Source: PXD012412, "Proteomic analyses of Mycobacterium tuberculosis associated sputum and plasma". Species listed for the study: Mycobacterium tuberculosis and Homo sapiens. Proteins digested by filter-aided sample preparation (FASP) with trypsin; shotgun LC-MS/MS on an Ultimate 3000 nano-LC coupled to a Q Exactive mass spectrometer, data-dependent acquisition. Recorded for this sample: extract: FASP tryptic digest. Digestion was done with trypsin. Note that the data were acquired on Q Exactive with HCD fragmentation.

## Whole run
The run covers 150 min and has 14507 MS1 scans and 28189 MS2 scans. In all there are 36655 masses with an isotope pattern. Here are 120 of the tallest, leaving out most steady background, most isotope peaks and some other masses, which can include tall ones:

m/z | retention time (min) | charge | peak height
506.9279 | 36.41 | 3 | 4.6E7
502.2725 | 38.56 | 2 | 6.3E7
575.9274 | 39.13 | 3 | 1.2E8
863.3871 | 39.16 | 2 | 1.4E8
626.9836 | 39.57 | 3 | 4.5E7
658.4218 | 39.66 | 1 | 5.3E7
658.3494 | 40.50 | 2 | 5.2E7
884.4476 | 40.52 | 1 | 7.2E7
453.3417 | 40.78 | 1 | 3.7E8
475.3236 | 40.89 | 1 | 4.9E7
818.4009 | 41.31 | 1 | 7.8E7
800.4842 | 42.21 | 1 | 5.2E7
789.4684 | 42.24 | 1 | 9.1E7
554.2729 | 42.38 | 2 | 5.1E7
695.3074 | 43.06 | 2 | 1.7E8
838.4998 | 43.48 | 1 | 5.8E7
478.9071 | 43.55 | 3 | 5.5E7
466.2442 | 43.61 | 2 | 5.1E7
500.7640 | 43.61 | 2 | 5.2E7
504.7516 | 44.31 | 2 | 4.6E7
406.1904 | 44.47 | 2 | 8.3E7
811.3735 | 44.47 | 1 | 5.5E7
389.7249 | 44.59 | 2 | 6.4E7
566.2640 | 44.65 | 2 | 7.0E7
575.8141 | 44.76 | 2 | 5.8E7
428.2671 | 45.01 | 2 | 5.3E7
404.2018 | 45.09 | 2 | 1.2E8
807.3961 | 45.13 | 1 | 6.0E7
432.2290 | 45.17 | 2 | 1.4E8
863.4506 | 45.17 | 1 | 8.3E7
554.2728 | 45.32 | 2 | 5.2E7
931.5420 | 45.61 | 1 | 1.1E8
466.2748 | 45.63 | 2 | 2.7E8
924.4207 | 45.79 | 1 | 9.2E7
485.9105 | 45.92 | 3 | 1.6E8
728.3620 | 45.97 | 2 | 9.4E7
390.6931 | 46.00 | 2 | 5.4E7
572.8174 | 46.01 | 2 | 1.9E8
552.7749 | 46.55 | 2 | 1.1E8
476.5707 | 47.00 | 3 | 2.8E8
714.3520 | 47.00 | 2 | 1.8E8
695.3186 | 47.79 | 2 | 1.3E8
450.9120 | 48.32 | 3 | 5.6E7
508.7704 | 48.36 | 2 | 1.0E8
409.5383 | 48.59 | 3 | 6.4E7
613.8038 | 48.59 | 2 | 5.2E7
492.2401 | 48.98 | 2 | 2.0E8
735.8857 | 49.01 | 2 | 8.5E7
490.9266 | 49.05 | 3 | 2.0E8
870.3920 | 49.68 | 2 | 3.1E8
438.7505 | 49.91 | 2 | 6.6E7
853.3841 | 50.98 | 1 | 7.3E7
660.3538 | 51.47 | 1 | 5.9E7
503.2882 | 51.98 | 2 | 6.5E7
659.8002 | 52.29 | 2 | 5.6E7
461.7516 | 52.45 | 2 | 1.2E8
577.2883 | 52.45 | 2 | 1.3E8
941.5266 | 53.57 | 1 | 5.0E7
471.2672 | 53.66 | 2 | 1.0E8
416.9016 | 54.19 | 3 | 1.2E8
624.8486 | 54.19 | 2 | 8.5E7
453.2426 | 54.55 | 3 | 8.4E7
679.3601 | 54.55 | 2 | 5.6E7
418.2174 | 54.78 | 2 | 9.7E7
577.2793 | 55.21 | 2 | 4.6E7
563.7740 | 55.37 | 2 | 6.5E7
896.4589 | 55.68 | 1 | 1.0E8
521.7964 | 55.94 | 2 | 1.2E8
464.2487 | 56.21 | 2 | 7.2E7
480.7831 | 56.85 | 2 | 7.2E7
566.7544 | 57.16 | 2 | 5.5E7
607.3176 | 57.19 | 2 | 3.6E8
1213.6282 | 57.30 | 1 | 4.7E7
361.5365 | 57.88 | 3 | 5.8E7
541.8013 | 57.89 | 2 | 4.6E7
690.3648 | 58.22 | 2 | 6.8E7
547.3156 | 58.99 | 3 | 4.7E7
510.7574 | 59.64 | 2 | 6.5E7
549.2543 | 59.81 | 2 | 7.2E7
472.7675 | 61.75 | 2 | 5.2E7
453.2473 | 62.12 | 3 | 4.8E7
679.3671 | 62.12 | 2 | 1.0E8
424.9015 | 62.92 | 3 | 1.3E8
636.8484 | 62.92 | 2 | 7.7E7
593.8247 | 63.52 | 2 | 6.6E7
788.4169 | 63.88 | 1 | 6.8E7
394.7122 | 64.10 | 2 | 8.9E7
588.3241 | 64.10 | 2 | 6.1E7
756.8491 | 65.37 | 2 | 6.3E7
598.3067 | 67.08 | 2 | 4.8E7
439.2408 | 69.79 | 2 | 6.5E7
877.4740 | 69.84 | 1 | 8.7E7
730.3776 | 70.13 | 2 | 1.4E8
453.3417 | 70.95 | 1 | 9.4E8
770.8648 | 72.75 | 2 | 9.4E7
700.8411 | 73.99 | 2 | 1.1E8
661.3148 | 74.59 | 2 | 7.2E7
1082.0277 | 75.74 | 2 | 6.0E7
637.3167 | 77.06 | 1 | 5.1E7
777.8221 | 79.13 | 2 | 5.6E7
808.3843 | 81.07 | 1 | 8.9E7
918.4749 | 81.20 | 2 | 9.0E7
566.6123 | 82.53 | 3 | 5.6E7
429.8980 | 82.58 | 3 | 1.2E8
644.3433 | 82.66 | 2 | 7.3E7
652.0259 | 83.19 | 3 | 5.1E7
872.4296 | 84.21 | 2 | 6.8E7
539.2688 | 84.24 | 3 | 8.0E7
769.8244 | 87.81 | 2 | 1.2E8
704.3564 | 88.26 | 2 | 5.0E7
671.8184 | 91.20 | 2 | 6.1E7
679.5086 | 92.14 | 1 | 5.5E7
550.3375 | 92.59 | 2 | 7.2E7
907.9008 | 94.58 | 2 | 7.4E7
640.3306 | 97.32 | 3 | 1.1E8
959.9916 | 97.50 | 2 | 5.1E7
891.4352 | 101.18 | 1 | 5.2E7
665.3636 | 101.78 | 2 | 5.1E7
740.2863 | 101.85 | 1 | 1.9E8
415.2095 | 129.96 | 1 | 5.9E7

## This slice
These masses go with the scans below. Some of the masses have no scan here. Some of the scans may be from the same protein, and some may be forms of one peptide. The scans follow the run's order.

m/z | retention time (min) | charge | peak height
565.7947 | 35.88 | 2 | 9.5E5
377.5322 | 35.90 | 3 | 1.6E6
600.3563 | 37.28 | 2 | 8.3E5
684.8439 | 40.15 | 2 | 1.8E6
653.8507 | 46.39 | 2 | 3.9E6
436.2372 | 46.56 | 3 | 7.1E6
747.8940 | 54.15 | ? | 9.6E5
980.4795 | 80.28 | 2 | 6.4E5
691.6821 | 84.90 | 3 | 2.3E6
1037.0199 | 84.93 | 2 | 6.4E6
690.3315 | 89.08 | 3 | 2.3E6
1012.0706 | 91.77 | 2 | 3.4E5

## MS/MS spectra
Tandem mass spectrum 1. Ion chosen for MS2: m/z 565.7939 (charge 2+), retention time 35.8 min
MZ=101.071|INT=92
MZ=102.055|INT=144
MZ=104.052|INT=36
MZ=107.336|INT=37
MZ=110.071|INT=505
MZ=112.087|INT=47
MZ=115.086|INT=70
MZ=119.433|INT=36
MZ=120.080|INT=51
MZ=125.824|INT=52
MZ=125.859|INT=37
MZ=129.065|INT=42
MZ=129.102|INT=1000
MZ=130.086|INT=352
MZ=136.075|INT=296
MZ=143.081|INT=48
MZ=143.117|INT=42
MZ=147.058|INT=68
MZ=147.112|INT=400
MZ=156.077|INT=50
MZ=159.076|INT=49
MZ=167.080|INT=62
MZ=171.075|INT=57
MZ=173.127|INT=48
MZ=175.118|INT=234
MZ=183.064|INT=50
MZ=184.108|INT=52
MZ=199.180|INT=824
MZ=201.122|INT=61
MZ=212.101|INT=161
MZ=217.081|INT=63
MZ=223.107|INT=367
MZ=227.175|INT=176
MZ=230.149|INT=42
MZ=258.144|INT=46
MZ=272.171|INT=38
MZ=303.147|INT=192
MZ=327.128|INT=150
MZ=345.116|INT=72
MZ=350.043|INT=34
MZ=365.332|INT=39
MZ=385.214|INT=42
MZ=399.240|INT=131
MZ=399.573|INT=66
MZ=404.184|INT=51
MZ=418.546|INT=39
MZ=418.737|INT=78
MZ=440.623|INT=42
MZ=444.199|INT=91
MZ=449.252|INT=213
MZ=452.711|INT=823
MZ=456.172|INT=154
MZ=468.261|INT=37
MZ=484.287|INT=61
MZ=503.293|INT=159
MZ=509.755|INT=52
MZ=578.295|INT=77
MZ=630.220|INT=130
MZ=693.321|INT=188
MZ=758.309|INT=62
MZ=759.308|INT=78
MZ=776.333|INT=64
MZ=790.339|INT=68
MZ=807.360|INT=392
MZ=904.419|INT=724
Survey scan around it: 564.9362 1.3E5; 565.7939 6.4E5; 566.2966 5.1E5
Peptide matches: {"ILPNDEC[Propionamide]KK": "75%", "something unlisted": "25%"}
Labelled peaks: immonium E 102.055; y(1)-H2O 129.102; y(1)-NH3 130.086; y(1) 147.112; internal PN-CO 184.108; a(2) 199.180; internal PN 212.101; b(2) 227.175; internal C[Propionamide]K 303.147; internal PND 327.128; y(6)^2 404.184; y(7)-NH3^2 444.199; y(3) 449.252; y(7)^2 452.711; internal PNDE 456.172; y(4) 578.295; internal PNDEC[Propionamide] 630.220; y(5) 693.321; internal PNDEC[Propionamide]K 758.309; y(6)-NH3 790.339; y(6) 807.360; y(7) 904.419

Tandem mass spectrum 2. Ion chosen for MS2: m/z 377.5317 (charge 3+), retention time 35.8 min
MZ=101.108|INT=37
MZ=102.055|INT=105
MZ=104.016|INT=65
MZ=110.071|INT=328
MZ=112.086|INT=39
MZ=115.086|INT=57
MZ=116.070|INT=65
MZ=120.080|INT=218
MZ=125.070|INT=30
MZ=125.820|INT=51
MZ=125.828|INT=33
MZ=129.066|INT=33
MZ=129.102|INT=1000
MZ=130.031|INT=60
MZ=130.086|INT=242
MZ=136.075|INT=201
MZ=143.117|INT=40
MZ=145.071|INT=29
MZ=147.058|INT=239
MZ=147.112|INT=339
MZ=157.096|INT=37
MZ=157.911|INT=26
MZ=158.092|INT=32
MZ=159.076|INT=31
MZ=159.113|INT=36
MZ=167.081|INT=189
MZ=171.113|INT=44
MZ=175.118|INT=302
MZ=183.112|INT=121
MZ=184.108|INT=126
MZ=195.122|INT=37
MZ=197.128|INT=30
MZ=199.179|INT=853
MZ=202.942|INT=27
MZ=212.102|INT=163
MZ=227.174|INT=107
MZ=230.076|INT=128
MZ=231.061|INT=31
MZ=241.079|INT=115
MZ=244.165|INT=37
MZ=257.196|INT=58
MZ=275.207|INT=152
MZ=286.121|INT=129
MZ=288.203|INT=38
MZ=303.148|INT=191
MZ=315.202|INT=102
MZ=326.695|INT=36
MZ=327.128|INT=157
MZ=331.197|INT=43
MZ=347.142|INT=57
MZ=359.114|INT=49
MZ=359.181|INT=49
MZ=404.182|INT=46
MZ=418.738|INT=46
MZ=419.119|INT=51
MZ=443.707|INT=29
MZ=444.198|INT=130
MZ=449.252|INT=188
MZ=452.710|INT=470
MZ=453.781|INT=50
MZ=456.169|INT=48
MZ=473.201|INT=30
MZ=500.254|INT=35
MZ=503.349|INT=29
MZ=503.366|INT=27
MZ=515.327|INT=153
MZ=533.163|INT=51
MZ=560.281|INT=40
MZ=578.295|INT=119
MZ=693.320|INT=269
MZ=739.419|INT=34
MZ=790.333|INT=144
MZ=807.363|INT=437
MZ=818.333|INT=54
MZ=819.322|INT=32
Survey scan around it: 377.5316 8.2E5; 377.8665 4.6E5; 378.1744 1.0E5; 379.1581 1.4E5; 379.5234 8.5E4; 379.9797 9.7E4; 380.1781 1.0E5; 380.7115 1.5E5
Peptide matches: {"ILPNDEC[Propionamide]KK": "90%"}
Labelled peaks: immonium K 101.108; immonium E 102.055; y(1)-H2O 129.102; y(1)-NH3 130.086; y(1) 147.112; a(2) 199.179; b(2) 227.174; y(2)-H2O 257.196; y(2) 275.207; internal PND 327.128; y(6)^2 404.182; internal DEC[Propionamide] 419.119; y(7)-H2O^2 443.707; y(7)-NH3^2 444.198; y(3) 449.252; y(7)^2 452.710; internal PNDE 456.169; internal NDEC[Propionamide] 533.163; y(4)-H2O 560.281; y(4) 578.295; y(5) 693.320; y(6)-NH3 790.333; y(6) 807.363

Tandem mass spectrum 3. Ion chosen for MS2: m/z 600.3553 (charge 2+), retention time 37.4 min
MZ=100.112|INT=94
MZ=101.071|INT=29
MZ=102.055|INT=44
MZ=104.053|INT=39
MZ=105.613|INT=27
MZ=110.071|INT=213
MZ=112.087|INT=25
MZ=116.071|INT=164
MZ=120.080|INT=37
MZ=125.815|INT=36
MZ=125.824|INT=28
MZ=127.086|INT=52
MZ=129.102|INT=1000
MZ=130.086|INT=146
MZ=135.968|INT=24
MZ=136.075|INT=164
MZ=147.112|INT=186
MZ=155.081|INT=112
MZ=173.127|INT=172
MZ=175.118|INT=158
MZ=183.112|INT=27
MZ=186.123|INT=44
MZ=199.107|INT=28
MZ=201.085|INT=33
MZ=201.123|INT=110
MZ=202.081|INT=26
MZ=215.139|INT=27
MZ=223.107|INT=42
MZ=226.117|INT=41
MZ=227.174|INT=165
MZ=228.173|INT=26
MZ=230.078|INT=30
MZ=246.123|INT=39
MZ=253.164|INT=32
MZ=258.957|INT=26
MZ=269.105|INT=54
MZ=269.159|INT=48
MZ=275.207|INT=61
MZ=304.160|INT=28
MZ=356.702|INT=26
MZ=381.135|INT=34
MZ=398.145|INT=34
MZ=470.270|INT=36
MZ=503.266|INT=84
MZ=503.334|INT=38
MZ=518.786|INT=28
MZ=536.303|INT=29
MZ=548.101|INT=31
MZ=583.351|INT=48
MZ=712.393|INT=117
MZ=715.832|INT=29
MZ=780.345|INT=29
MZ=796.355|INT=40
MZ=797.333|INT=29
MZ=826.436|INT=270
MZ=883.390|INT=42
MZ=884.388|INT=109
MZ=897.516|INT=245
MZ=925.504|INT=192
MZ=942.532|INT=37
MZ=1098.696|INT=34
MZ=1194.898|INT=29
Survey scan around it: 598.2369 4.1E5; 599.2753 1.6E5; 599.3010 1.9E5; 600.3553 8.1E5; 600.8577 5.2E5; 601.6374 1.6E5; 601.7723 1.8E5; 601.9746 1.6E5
Peptide matches: {"LRAEIENVKK": "99%"}
Labelled peaks: immonium E 102.055; immonium R-NH3 112.087; y(1)-H2O 129.102; y(1)-NH3 130.086; y(1) 147.112; b(2)-NH3 253.164; y(2) 275.207; b(6)^2 356.702; b(4) 470.270; b(9)-NH3^2 518.786; b(5) 583.351; b(6) 712.393; b(7) 826.436; a(8) 897.516; b(8) 925.504

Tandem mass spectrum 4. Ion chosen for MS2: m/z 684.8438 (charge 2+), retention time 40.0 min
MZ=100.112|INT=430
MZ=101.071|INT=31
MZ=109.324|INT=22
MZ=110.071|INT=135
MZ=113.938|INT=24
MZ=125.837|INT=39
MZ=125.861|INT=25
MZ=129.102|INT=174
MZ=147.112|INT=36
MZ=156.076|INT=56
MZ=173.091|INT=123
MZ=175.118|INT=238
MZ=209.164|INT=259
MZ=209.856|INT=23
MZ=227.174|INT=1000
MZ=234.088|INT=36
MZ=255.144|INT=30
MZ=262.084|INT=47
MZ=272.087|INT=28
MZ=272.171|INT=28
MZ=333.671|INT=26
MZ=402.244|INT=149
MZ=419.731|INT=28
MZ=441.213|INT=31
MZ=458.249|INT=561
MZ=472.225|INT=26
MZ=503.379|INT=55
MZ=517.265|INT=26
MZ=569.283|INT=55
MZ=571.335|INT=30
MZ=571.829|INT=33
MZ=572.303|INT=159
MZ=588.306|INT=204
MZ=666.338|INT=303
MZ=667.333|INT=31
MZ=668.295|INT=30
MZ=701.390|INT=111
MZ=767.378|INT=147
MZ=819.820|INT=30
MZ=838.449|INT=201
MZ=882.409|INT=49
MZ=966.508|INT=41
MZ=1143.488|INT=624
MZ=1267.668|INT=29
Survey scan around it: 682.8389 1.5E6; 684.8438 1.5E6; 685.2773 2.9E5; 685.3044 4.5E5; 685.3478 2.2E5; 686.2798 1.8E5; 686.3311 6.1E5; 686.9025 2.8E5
Peptide matches: {"TAETQHIADQVR": "99%"}
Labelled peaks: immonium Q 101.071; immonium H 110.071; b(2) 173.091; y(1) 175.118; y(3) 402.244; y(7)^2 419.731; y(4) 517.265; y(5) 588.306; b(6) 668.295; y(6) 701.390; y(7) 838.449; y(8) 966.508

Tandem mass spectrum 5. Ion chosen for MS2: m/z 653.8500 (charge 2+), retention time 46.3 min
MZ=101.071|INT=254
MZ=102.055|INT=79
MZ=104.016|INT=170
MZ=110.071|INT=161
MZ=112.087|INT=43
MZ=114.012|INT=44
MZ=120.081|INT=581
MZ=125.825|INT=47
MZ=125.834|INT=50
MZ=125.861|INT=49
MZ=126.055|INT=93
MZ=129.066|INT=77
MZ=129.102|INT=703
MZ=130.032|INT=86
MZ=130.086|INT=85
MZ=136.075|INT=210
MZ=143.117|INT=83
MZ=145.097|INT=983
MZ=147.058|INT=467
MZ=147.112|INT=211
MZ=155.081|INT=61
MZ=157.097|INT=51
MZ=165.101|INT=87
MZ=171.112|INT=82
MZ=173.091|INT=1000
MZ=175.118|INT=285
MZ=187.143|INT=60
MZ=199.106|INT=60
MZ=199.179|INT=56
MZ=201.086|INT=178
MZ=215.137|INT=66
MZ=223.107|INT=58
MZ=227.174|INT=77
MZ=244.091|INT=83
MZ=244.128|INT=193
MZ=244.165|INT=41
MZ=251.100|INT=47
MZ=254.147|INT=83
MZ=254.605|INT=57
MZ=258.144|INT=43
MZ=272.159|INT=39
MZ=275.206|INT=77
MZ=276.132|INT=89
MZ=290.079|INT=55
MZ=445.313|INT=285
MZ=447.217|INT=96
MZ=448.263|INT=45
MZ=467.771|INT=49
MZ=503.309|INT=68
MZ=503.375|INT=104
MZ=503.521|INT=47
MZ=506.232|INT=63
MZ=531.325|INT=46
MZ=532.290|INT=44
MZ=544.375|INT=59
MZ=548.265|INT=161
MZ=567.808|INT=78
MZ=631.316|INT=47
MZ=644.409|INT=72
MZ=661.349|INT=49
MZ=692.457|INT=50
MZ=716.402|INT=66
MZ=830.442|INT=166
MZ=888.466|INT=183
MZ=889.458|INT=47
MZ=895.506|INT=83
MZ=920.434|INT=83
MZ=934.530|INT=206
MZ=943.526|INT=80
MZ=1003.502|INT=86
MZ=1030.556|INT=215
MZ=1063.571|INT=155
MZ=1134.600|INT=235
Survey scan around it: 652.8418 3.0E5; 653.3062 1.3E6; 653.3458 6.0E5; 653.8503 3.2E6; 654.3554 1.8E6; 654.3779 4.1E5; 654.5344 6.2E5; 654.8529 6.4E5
Peptide matches: {"TAAENEFVGLKK": "99%"}
Labelled peaks: immonium E 102.055; immonium F 120.081; y(1)-H2O 129.102; y(1)-NH3 130.086; internal GL-CO 143.117; a(2) 145.097; y(1) 147.112; b(2)-H2O 155.081; internal VG 157.097; internal GL 171.112; b(2) 173.091; internal AE 201.086; internal EN 244.091; b(3) 244.128; y(2) 275.206; y(4) 445.313; y(8)^2 467.771; y(9)^2 532.290; y(5) 544.375; y(10)^2 567.808; y(8) 934.530; y(9) 1063.571; y(10) 1134.600

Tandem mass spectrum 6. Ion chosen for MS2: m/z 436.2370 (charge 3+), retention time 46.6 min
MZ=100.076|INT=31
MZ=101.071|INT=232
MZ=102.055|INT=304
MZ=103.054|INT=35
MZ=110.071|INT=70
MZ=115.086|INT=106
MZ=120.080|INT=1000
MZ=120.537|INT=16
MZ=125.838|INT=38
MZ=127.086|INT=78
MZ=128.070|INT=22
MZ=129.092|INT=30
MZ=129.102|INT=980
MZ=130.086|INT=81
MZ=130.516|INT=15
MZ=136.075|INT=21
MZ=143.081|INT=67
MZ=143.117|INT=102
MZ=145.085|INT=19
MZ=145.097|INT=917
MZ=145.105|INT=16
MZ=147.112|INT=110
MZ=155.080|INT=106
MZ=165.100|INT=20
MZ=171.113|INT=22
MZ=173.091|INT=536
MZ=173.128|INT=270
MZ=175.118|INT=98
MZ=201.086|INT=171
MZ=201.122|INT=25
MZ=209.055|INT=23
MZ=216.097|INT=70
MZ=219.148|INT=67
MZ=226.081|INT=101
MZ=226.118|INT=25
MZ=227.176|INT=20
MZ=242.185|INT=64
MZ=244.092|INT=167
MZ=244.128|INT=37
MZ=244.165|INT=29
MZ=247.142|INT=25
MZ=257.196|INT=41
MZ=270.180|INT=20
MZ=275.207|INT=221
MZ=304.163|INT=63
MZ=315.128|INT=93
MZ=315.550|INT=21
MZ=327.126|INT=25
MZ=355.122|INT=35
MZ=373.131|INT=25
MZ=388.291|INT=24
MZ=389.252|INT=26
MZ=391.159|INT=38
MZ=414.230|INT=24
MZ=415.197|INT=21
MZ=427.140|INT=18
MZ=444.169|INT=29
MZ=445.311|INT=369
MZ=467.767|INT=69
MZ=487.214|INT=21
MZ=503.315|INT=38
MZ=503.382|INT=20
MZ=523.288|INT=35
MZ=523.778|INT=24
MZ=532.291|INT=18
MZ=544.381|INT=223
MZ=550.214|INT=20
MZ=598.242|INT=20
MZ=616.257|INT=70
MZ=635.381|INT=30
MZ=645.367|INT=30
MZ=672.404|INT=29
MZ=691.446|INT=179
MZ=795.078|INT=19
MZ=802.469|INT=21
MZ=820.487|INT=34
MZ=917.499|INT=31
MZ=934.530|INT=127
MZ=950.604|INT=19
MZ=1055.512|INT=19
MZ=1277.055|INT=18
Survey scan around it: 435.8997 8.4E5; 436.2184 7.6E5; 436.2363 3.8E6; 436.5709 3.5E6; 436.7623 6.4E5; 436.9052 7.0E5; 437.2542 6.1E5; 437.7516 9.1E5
The same neutral mass as scan 5, in a different charge state and at about the same time. Recurring here: that scan's b(3), y(1), y(2), y(4), y(5), y(8), y(8)^2 and y(9)^2.
Peptide matches: {"TAAENEFVGLKK": "99%"}
Labelled peaks: immonium E 102.055; internal AA-CO 115.086; immonium F 120.080; y(1)-H2O 129.102; y(1)-NH3 130.086; internal AA 143.081; internal GL-CO 143.117; a(2) 145.097; y(1) 147.112; b(2)-H2O 155.080; internal GL 171.113; b(2) 173.091; internal AE 201.086; internal EN-CO 216.097; internal FV-CO 219.148; internal EN-H2O 226.081; b(3)-H2O 226.118; internal LK 242.185; internal EN 244.092; b(3) 244.128; internal FV 247.142; y(2)-H2O 257.196; internal VGL 270.180; y(2) 275.207; internal FVG 304.163; internal AEN 315.128; internal ENE-H2O 355.122; internal ENE 373.131; y(3) 388.291; internal NEF 391.159; internal AENE 444.169; y(4) 445.311; y(8)^2 467.767; b(5) 487.214; y(9)-H2O^2 523.288; y(9)-NH3^2 523.778; y(9)^2 532.291; y(5) 544.381; b(6)-H2O 598.242; b(6) 616.257; y(6) 691.446; y(7)-H2O 802.469; y(7) 820.487; y(8)-NH3 917.499; y(8) 934.530

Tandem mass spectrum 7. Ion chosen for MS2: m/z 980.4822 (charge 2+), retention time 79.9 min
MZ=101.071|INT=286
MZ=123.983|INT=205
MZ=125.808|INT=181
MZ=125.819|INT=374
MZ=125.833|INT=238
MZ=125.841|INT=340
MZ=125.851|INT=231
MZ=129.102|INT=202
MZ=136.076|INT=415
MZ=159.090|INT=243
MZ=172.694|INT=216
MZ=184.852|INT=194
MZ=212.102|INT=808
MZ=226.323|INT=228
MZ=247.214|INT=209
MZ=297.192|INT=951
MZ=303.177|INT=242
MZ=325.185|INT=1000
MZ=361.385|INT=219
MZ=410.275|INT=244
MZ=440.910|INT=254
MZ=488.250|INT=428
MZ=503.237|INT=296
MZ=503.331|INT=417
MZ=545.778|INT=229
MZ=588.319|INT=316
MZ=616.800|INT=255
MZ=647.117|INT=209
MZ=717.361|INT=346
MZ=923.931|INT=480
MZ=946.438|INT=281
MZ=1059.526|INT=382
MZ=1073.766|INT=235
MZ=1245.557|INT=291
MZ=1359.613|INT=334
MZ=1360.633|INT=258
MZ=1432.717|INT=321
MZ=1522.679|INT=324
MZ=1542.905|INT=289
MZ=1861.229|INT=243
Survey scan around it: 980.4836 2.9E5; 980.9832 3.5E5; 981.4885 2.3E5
Peptide matches: {"IPGGIYNADLNDEWVQR": "99%"}
Labelled peaks: immonium Q 101.071; immonium Y 136.076; immonium W 159.090; internal PGG 212.102; a(4) 297.192; y(2) 303.177; b(4) 325.185; y(4) 588.319; y(5) 717.361; y(16)^2 923.931; y(7) 946.438; y(8) 1059.526; y(10) 1245.557; y(11) 1359.613; y(12) 1522.679

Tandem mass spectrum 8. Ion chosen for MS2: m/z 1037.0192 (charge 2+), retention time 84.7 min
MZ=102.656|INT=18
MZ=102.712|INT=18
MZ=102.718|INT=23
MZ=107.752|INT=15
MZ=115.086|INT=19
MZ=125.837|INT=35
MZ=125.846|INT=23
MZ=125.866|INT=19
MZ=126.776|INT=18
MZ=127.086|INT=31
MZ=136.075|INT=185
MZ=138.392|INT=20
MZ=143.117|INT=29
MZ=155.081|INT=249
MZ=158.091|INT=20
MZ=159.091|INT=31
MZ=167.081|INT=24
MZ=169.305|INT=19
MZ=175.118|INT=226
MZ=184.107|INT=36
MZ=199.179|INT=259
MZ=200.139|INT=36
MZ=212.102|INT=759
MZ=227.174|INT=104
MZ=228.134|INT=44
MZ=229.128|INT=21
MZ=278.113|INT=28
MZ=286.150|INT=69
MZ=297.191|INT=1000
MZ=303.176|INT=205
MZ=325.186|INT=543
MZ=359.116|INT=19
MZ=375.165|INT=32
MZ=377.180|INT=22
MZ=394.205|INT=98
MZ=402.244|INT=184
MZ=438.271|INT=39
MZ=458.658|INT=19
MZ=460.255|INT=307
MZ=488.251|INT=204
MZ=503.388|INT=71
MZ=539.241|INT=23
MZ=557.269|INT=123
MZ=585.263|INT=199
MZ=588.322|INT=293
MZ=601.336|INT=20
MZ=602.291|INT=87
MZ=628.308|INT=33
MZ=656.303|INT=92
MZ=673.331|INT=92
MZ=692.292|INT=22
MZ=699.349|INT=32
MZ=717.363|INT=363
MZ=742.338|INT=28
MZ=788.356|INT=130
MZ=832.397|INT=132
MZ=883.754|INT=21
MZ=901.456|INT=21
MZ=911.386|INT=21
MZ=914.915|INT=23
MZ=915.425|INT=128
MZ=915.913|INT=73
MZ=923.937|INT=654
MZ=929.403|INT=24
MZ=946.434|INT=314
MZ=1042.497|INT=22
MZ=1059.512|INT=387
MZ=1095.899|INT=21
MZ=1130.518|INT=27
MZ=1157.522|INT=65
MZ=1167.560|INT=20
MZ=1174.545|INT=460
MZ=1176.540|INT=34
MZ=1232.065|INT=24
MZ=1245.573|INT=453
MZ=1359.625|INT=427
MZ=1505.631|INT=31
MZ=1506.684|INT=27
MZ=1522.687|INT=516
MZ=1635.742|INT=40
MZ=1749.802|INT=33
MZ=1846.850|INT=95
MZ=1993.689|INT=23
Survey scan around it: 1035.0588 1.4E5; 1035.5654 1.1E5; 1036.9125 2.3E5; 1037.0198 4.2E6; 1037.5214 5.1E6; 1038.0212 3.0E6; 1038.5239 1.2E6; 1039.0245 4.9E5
Against scan 7, this peptide measures about 113.07 Da heavier. The peaks in common include that scan's y(4), y(5), y(7), y(8), y(10), y(11), y(12) and y(16)^2. Moved by the same mass: scan 7's b(4) to 438.271 (b(5) here).
Peptide matches: {"IIPGGIYNADLNDEWVQR": "99%"}
Labelled peaks: internal PG-CO 127.086; immonium Y 136.075; internal PG 155.081; y(1)-NH3 158.091; immonium W 159.091; y(1) 175.118; a(2) 199.179; internal LN-CO 200.139; internal PGG 212.102; b(2) 227.174; internal LN 228.134; internal YN 278.113; y(2)-NH3 286.150; y(2) 303.176; internal IPGG 325.186; internal NDE 359.116; y(3) 402.244; b(5) 438.271; internal PGGIY 488.251; y(4) 588.322; internal PGGIYN 602.291; y(5)-H2O 699.349; y(5) 717.363; y(6) 832.397; y(16)-NH3^2 915.425; y(16)^2 923.937; y(7)-NH3 929.403; y(7) 946.434; y(8)-NH3 1042.497; y(8) 1059.512; y(9)-NH3 1157.522; y(9) 1174.545; y(10) 1245.573; y(11) 1359.625; y(12) 1522.687; y(15) 1749.802; y(16) 1846.850

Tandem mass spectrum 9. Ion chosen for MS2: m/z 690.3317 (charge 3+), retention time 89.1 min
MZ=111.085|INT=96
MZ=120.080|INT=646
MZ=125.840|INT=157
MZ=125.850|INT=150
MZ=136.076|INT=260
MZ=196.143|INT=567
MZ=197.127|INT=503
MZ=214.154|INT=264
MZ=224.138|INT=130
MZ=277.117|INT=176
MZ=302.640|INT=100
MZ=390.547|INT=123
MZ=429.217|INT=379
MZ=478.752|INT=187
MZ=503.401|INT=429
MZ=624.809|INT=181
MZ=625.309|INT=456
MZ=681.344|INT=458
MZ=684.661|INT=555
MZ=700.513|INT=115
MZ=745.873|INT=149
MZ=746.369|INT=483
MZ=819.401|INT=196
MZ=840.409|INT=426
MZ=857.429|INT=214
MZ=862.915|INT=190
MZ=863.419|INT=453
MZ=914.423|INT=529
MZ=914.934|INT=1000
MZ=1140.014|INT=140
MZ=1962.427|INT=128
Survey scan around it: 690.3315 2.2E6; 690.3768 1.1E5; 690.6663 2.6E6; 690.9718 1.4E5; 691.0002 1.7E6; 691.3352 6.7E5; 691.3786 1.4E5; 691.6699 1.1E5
Peptide matches: {"QLCSFEIYEVPWENRR": "99%"}
Labelled peaks: immonium F 120.080; immonium Y 136.076; internal VP 197.127; a(2) 214.154; b(2)-H2O 224.138; internal FE 277.117; y(6)^2 429.217; y(7)^2 478.752; y(9)^2 624.809; y(10)^2 681.344; precursor-NH3^3 684.661; y(11)^2 745.873; y(12)^2 819.401; y(6)-NH3 840.409; y(6) 857.429; y(13)^2 862.915; y(14)^2 914.423

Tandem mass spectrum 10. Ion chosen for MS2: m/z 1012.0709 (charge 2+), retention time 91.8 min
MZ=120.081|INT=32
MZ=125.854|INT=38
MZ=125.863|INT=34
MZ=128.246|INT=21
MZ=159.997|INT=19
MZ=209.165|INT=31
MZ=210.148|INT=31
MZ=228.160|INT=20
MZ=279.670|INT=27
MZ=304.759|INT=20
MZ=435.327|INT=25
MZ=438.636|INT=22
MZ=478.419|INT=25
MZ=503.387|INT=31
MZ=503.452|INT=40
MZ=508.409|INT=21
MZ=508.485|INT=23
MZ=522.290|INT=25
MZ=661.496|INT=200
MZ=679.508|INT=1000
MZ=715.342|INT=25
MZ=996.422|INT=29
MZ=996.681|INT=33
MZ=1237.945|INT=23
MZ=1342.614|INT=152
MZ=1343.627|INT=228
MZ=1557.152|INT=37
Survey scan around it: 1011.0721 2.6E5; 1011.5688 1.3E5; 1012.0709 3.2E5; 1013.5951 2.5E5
Peptide matches: unknown

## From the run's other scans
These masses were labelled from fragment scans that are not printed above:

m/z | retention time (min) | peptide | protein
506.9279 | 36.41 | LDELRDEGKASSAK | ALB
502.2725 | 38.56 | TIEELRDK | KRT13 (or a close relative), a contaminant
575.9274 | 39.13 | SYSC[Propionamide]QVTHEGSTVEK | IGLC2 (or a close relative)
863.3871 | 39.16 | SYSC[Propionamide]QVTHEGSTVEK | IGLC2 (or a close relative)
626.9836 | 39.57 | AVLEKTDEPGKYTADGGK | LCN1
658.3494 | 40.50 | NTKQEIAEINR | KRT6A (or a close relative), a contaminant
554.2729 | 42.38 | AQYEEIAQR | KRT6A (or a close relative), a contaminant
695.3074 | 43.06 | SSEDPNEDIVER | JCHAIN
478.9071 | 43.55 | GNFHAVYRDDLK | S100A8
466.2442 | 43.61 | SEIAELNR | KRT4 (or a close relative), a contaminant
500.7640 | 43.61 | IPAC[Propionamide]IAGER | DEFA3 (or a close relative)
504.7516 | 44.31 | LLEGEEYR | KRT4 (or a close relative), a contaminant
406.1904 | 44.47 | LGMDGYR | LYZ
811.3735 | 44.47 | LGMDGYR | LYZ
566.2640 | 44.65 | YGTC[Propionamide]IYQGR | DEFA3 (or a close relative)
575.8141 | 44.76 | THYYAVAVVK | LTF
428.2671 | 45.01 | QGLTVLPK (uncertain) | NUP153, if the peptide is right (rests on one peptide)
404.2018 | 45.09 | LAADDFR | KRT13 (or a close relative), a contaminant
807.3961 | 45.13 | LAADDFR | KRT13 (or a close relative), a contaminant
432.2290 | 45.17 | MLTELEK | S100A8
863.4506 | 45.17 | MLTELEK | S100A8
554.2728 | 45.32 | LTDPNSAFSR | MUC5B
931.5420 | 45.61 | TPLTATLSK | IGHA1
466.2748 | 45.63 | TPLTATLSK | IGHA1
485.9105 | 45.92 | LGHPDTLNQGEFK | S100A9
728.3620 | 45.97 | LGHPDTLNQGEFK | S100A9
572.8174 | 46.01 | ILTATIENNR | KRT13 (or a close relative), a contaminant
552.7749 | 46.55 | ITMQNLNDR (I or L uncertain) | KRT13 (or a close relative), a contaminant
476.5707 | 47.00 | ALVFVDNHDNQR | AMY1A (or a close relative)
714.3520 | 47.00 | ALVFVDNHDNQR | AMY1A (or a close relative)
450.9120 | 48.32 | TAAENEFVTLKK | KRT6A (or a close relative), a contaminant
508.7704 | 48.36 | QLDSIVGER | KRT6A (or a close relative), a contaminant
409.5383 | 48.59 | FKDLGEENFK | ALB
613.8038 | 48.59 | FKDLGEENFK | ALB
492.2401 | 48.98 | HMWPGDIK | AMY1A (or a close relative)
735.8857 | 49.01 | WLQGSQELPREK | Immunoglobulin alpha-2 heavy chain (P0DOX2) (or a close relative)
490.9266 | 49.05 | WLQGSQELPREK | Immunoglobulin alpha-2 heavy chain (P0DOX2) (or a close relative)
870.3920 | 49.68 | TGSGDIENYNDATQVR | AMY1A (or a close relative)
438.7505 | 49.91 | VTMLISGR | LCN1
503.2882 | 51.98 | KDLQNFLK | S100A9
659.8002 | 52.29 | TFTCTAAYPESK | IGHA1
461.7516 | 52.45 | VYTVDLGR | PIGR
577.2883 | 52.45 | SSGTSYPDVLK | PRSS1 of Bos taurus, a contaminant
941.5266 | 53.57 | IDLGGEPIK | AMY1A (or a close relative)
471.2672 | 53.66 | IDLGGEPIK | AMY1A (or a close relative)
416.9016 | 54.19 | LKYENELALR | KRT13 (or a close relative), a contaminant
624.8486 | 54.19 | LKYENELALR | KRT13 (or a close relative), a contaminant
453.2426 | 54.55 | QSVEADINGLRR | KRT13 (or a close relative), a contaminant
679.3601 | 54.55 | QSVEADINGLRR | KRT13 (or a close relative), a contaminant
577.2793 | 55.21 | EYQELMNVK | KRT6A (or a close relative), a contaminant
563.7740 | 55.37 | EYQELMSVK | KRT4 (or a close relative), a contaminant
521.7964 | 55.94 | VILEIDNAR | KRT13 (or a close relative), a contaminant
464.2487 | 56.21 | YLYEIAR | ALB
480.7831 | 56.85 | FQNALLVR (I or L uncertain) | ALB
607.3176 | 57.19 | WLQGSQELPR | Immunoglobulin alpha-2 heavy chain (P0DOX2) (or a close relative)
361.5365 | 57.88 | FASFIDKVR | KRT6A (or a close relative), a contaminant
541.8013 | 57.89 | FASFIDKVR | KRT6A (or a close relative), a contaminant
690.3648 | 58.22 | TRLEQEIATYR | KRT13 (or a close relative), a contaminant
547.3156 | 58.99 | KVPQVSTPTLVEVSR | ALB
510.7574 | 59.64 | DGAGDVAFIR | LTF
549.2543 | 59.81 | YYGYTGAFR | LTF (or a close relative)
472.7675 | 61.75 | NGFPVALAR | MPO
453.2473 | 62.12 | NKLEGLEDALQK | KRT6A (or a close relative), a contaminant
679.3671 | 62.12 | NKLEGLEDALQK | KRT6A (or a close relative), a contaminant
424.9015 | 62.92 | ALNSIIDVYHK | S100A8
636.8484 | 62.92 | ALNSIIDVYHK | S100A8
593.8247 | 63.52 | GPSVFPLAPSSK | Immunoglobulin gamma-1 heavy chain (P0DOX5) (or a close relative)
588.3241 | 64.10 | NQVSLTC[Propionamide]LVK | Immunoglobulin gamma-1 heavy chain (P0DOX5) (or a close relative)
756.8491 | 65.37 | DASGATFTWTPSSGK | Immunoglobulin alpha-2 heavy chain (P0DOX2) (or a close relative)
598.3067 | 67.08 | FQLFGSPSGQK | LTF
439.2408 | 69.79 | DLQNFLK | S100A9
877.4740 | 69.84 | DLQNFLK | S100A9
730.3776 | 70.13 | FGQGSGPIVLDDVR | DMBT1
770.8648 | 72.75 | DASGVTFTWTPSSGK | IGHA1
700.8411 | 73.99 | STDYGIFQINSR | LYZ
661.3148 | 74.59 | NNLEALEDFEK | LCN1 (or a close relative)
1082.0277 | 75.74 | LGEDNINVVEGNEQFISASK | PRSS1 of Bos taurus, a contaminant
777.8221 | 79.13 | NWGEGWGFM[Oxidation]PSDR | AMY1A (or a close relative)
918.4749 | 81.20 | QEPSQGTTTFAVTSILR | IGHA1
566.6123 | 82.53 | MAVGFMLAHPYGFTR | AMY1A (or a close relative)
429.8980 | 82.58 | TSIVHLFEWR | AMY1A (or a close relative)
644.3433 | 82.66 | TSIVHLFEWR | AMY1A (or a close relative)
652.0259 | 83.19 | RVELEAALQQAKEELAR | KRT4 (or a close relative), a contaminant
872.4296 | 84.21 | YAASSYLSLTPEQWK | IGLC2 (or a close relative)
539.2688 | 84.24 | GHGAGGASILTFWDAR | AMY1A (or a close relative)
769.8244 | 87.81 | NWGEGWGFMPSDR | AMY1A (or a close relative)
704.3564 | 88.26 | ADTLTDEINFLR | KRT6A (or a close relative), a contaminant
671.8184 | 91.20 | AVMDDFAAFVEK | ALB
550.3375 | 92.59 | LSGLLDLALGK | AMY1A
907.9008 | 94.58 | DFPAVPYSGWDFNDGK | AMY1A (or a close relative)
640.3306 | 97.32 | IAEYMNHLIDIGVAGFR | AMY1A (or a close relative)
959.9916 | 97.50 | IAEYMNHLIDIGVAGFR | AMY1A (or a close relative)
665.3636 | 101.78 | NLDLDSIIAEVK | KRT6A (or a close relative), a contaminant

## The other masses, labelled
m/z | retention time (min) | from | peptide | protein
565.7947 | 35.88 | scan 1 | ILPNDEC[Propionamide]KK (uncertain) | KLK1, if the peptide is right
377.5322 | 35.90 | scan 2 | ILPNDEC[Propionamide]KK | KLK1
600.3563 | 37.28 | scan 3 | LRAEIENVKK | KRT76 (or a close relative), a contaminant
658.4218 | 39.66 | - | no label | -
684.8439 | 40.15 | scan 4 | TAETQHIADQVR | CSTB
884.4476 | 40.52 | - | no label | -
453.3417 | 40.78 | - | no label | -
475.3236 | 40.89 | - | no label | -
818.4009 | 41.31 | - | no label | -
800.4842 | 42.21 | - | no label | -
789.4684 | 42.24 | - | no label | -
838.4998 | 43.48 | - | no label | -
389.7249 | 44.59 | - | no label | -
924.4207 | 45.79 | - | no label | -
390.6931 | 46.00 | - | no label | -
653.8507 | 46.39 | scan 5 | TAAENEFVGLKK | KRT76 (or a close relative), a contaminant
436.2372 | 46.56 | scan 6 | TAAENEFVGLKK | KRT76 (or a close relative), a contaminant
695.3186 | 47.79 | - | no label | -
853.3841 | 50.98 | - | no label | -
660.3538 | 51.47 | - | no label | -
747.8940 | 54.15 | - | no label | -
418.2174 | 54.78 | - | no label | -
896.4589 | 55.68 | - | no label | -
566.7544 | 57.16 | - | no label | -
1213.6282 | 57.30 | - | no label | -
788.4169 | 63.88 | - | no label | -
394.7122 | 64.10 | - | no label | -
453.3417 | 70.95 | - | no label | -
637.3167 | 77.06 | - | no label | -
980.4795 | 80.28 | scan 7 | IPGGIYNADLNDEWVQR | CST1
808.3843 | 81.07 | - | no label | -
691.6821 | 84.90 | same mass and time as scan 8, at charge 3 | IIPGGIYNADLNDEWVQR | CST1
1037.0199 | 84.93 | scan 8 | IIPGGIYNADLNDEWVQR | CST1
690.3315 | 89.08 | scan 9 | QLCSFEIYEVPWENRR | CST1
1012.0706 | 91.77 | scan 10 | no label | -
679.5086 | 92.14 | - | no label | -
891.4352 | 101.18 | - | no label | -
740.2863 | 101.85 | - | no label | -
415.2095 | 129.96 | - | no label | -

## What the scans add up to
- Scans 3, 5 and 6: 2 peptides of Keratin, type II cytoskeletal 2 oral (KRT76, Q01546), a common contaminant. These scans cover residues 281-292 and 411-420 of its 638 residues.
- Scans 7, 8 and 9: 3 peptides of Cystatin-SN (CST1, P01037). These scans cover residues 29-46 and 116-131 of its 141 residues.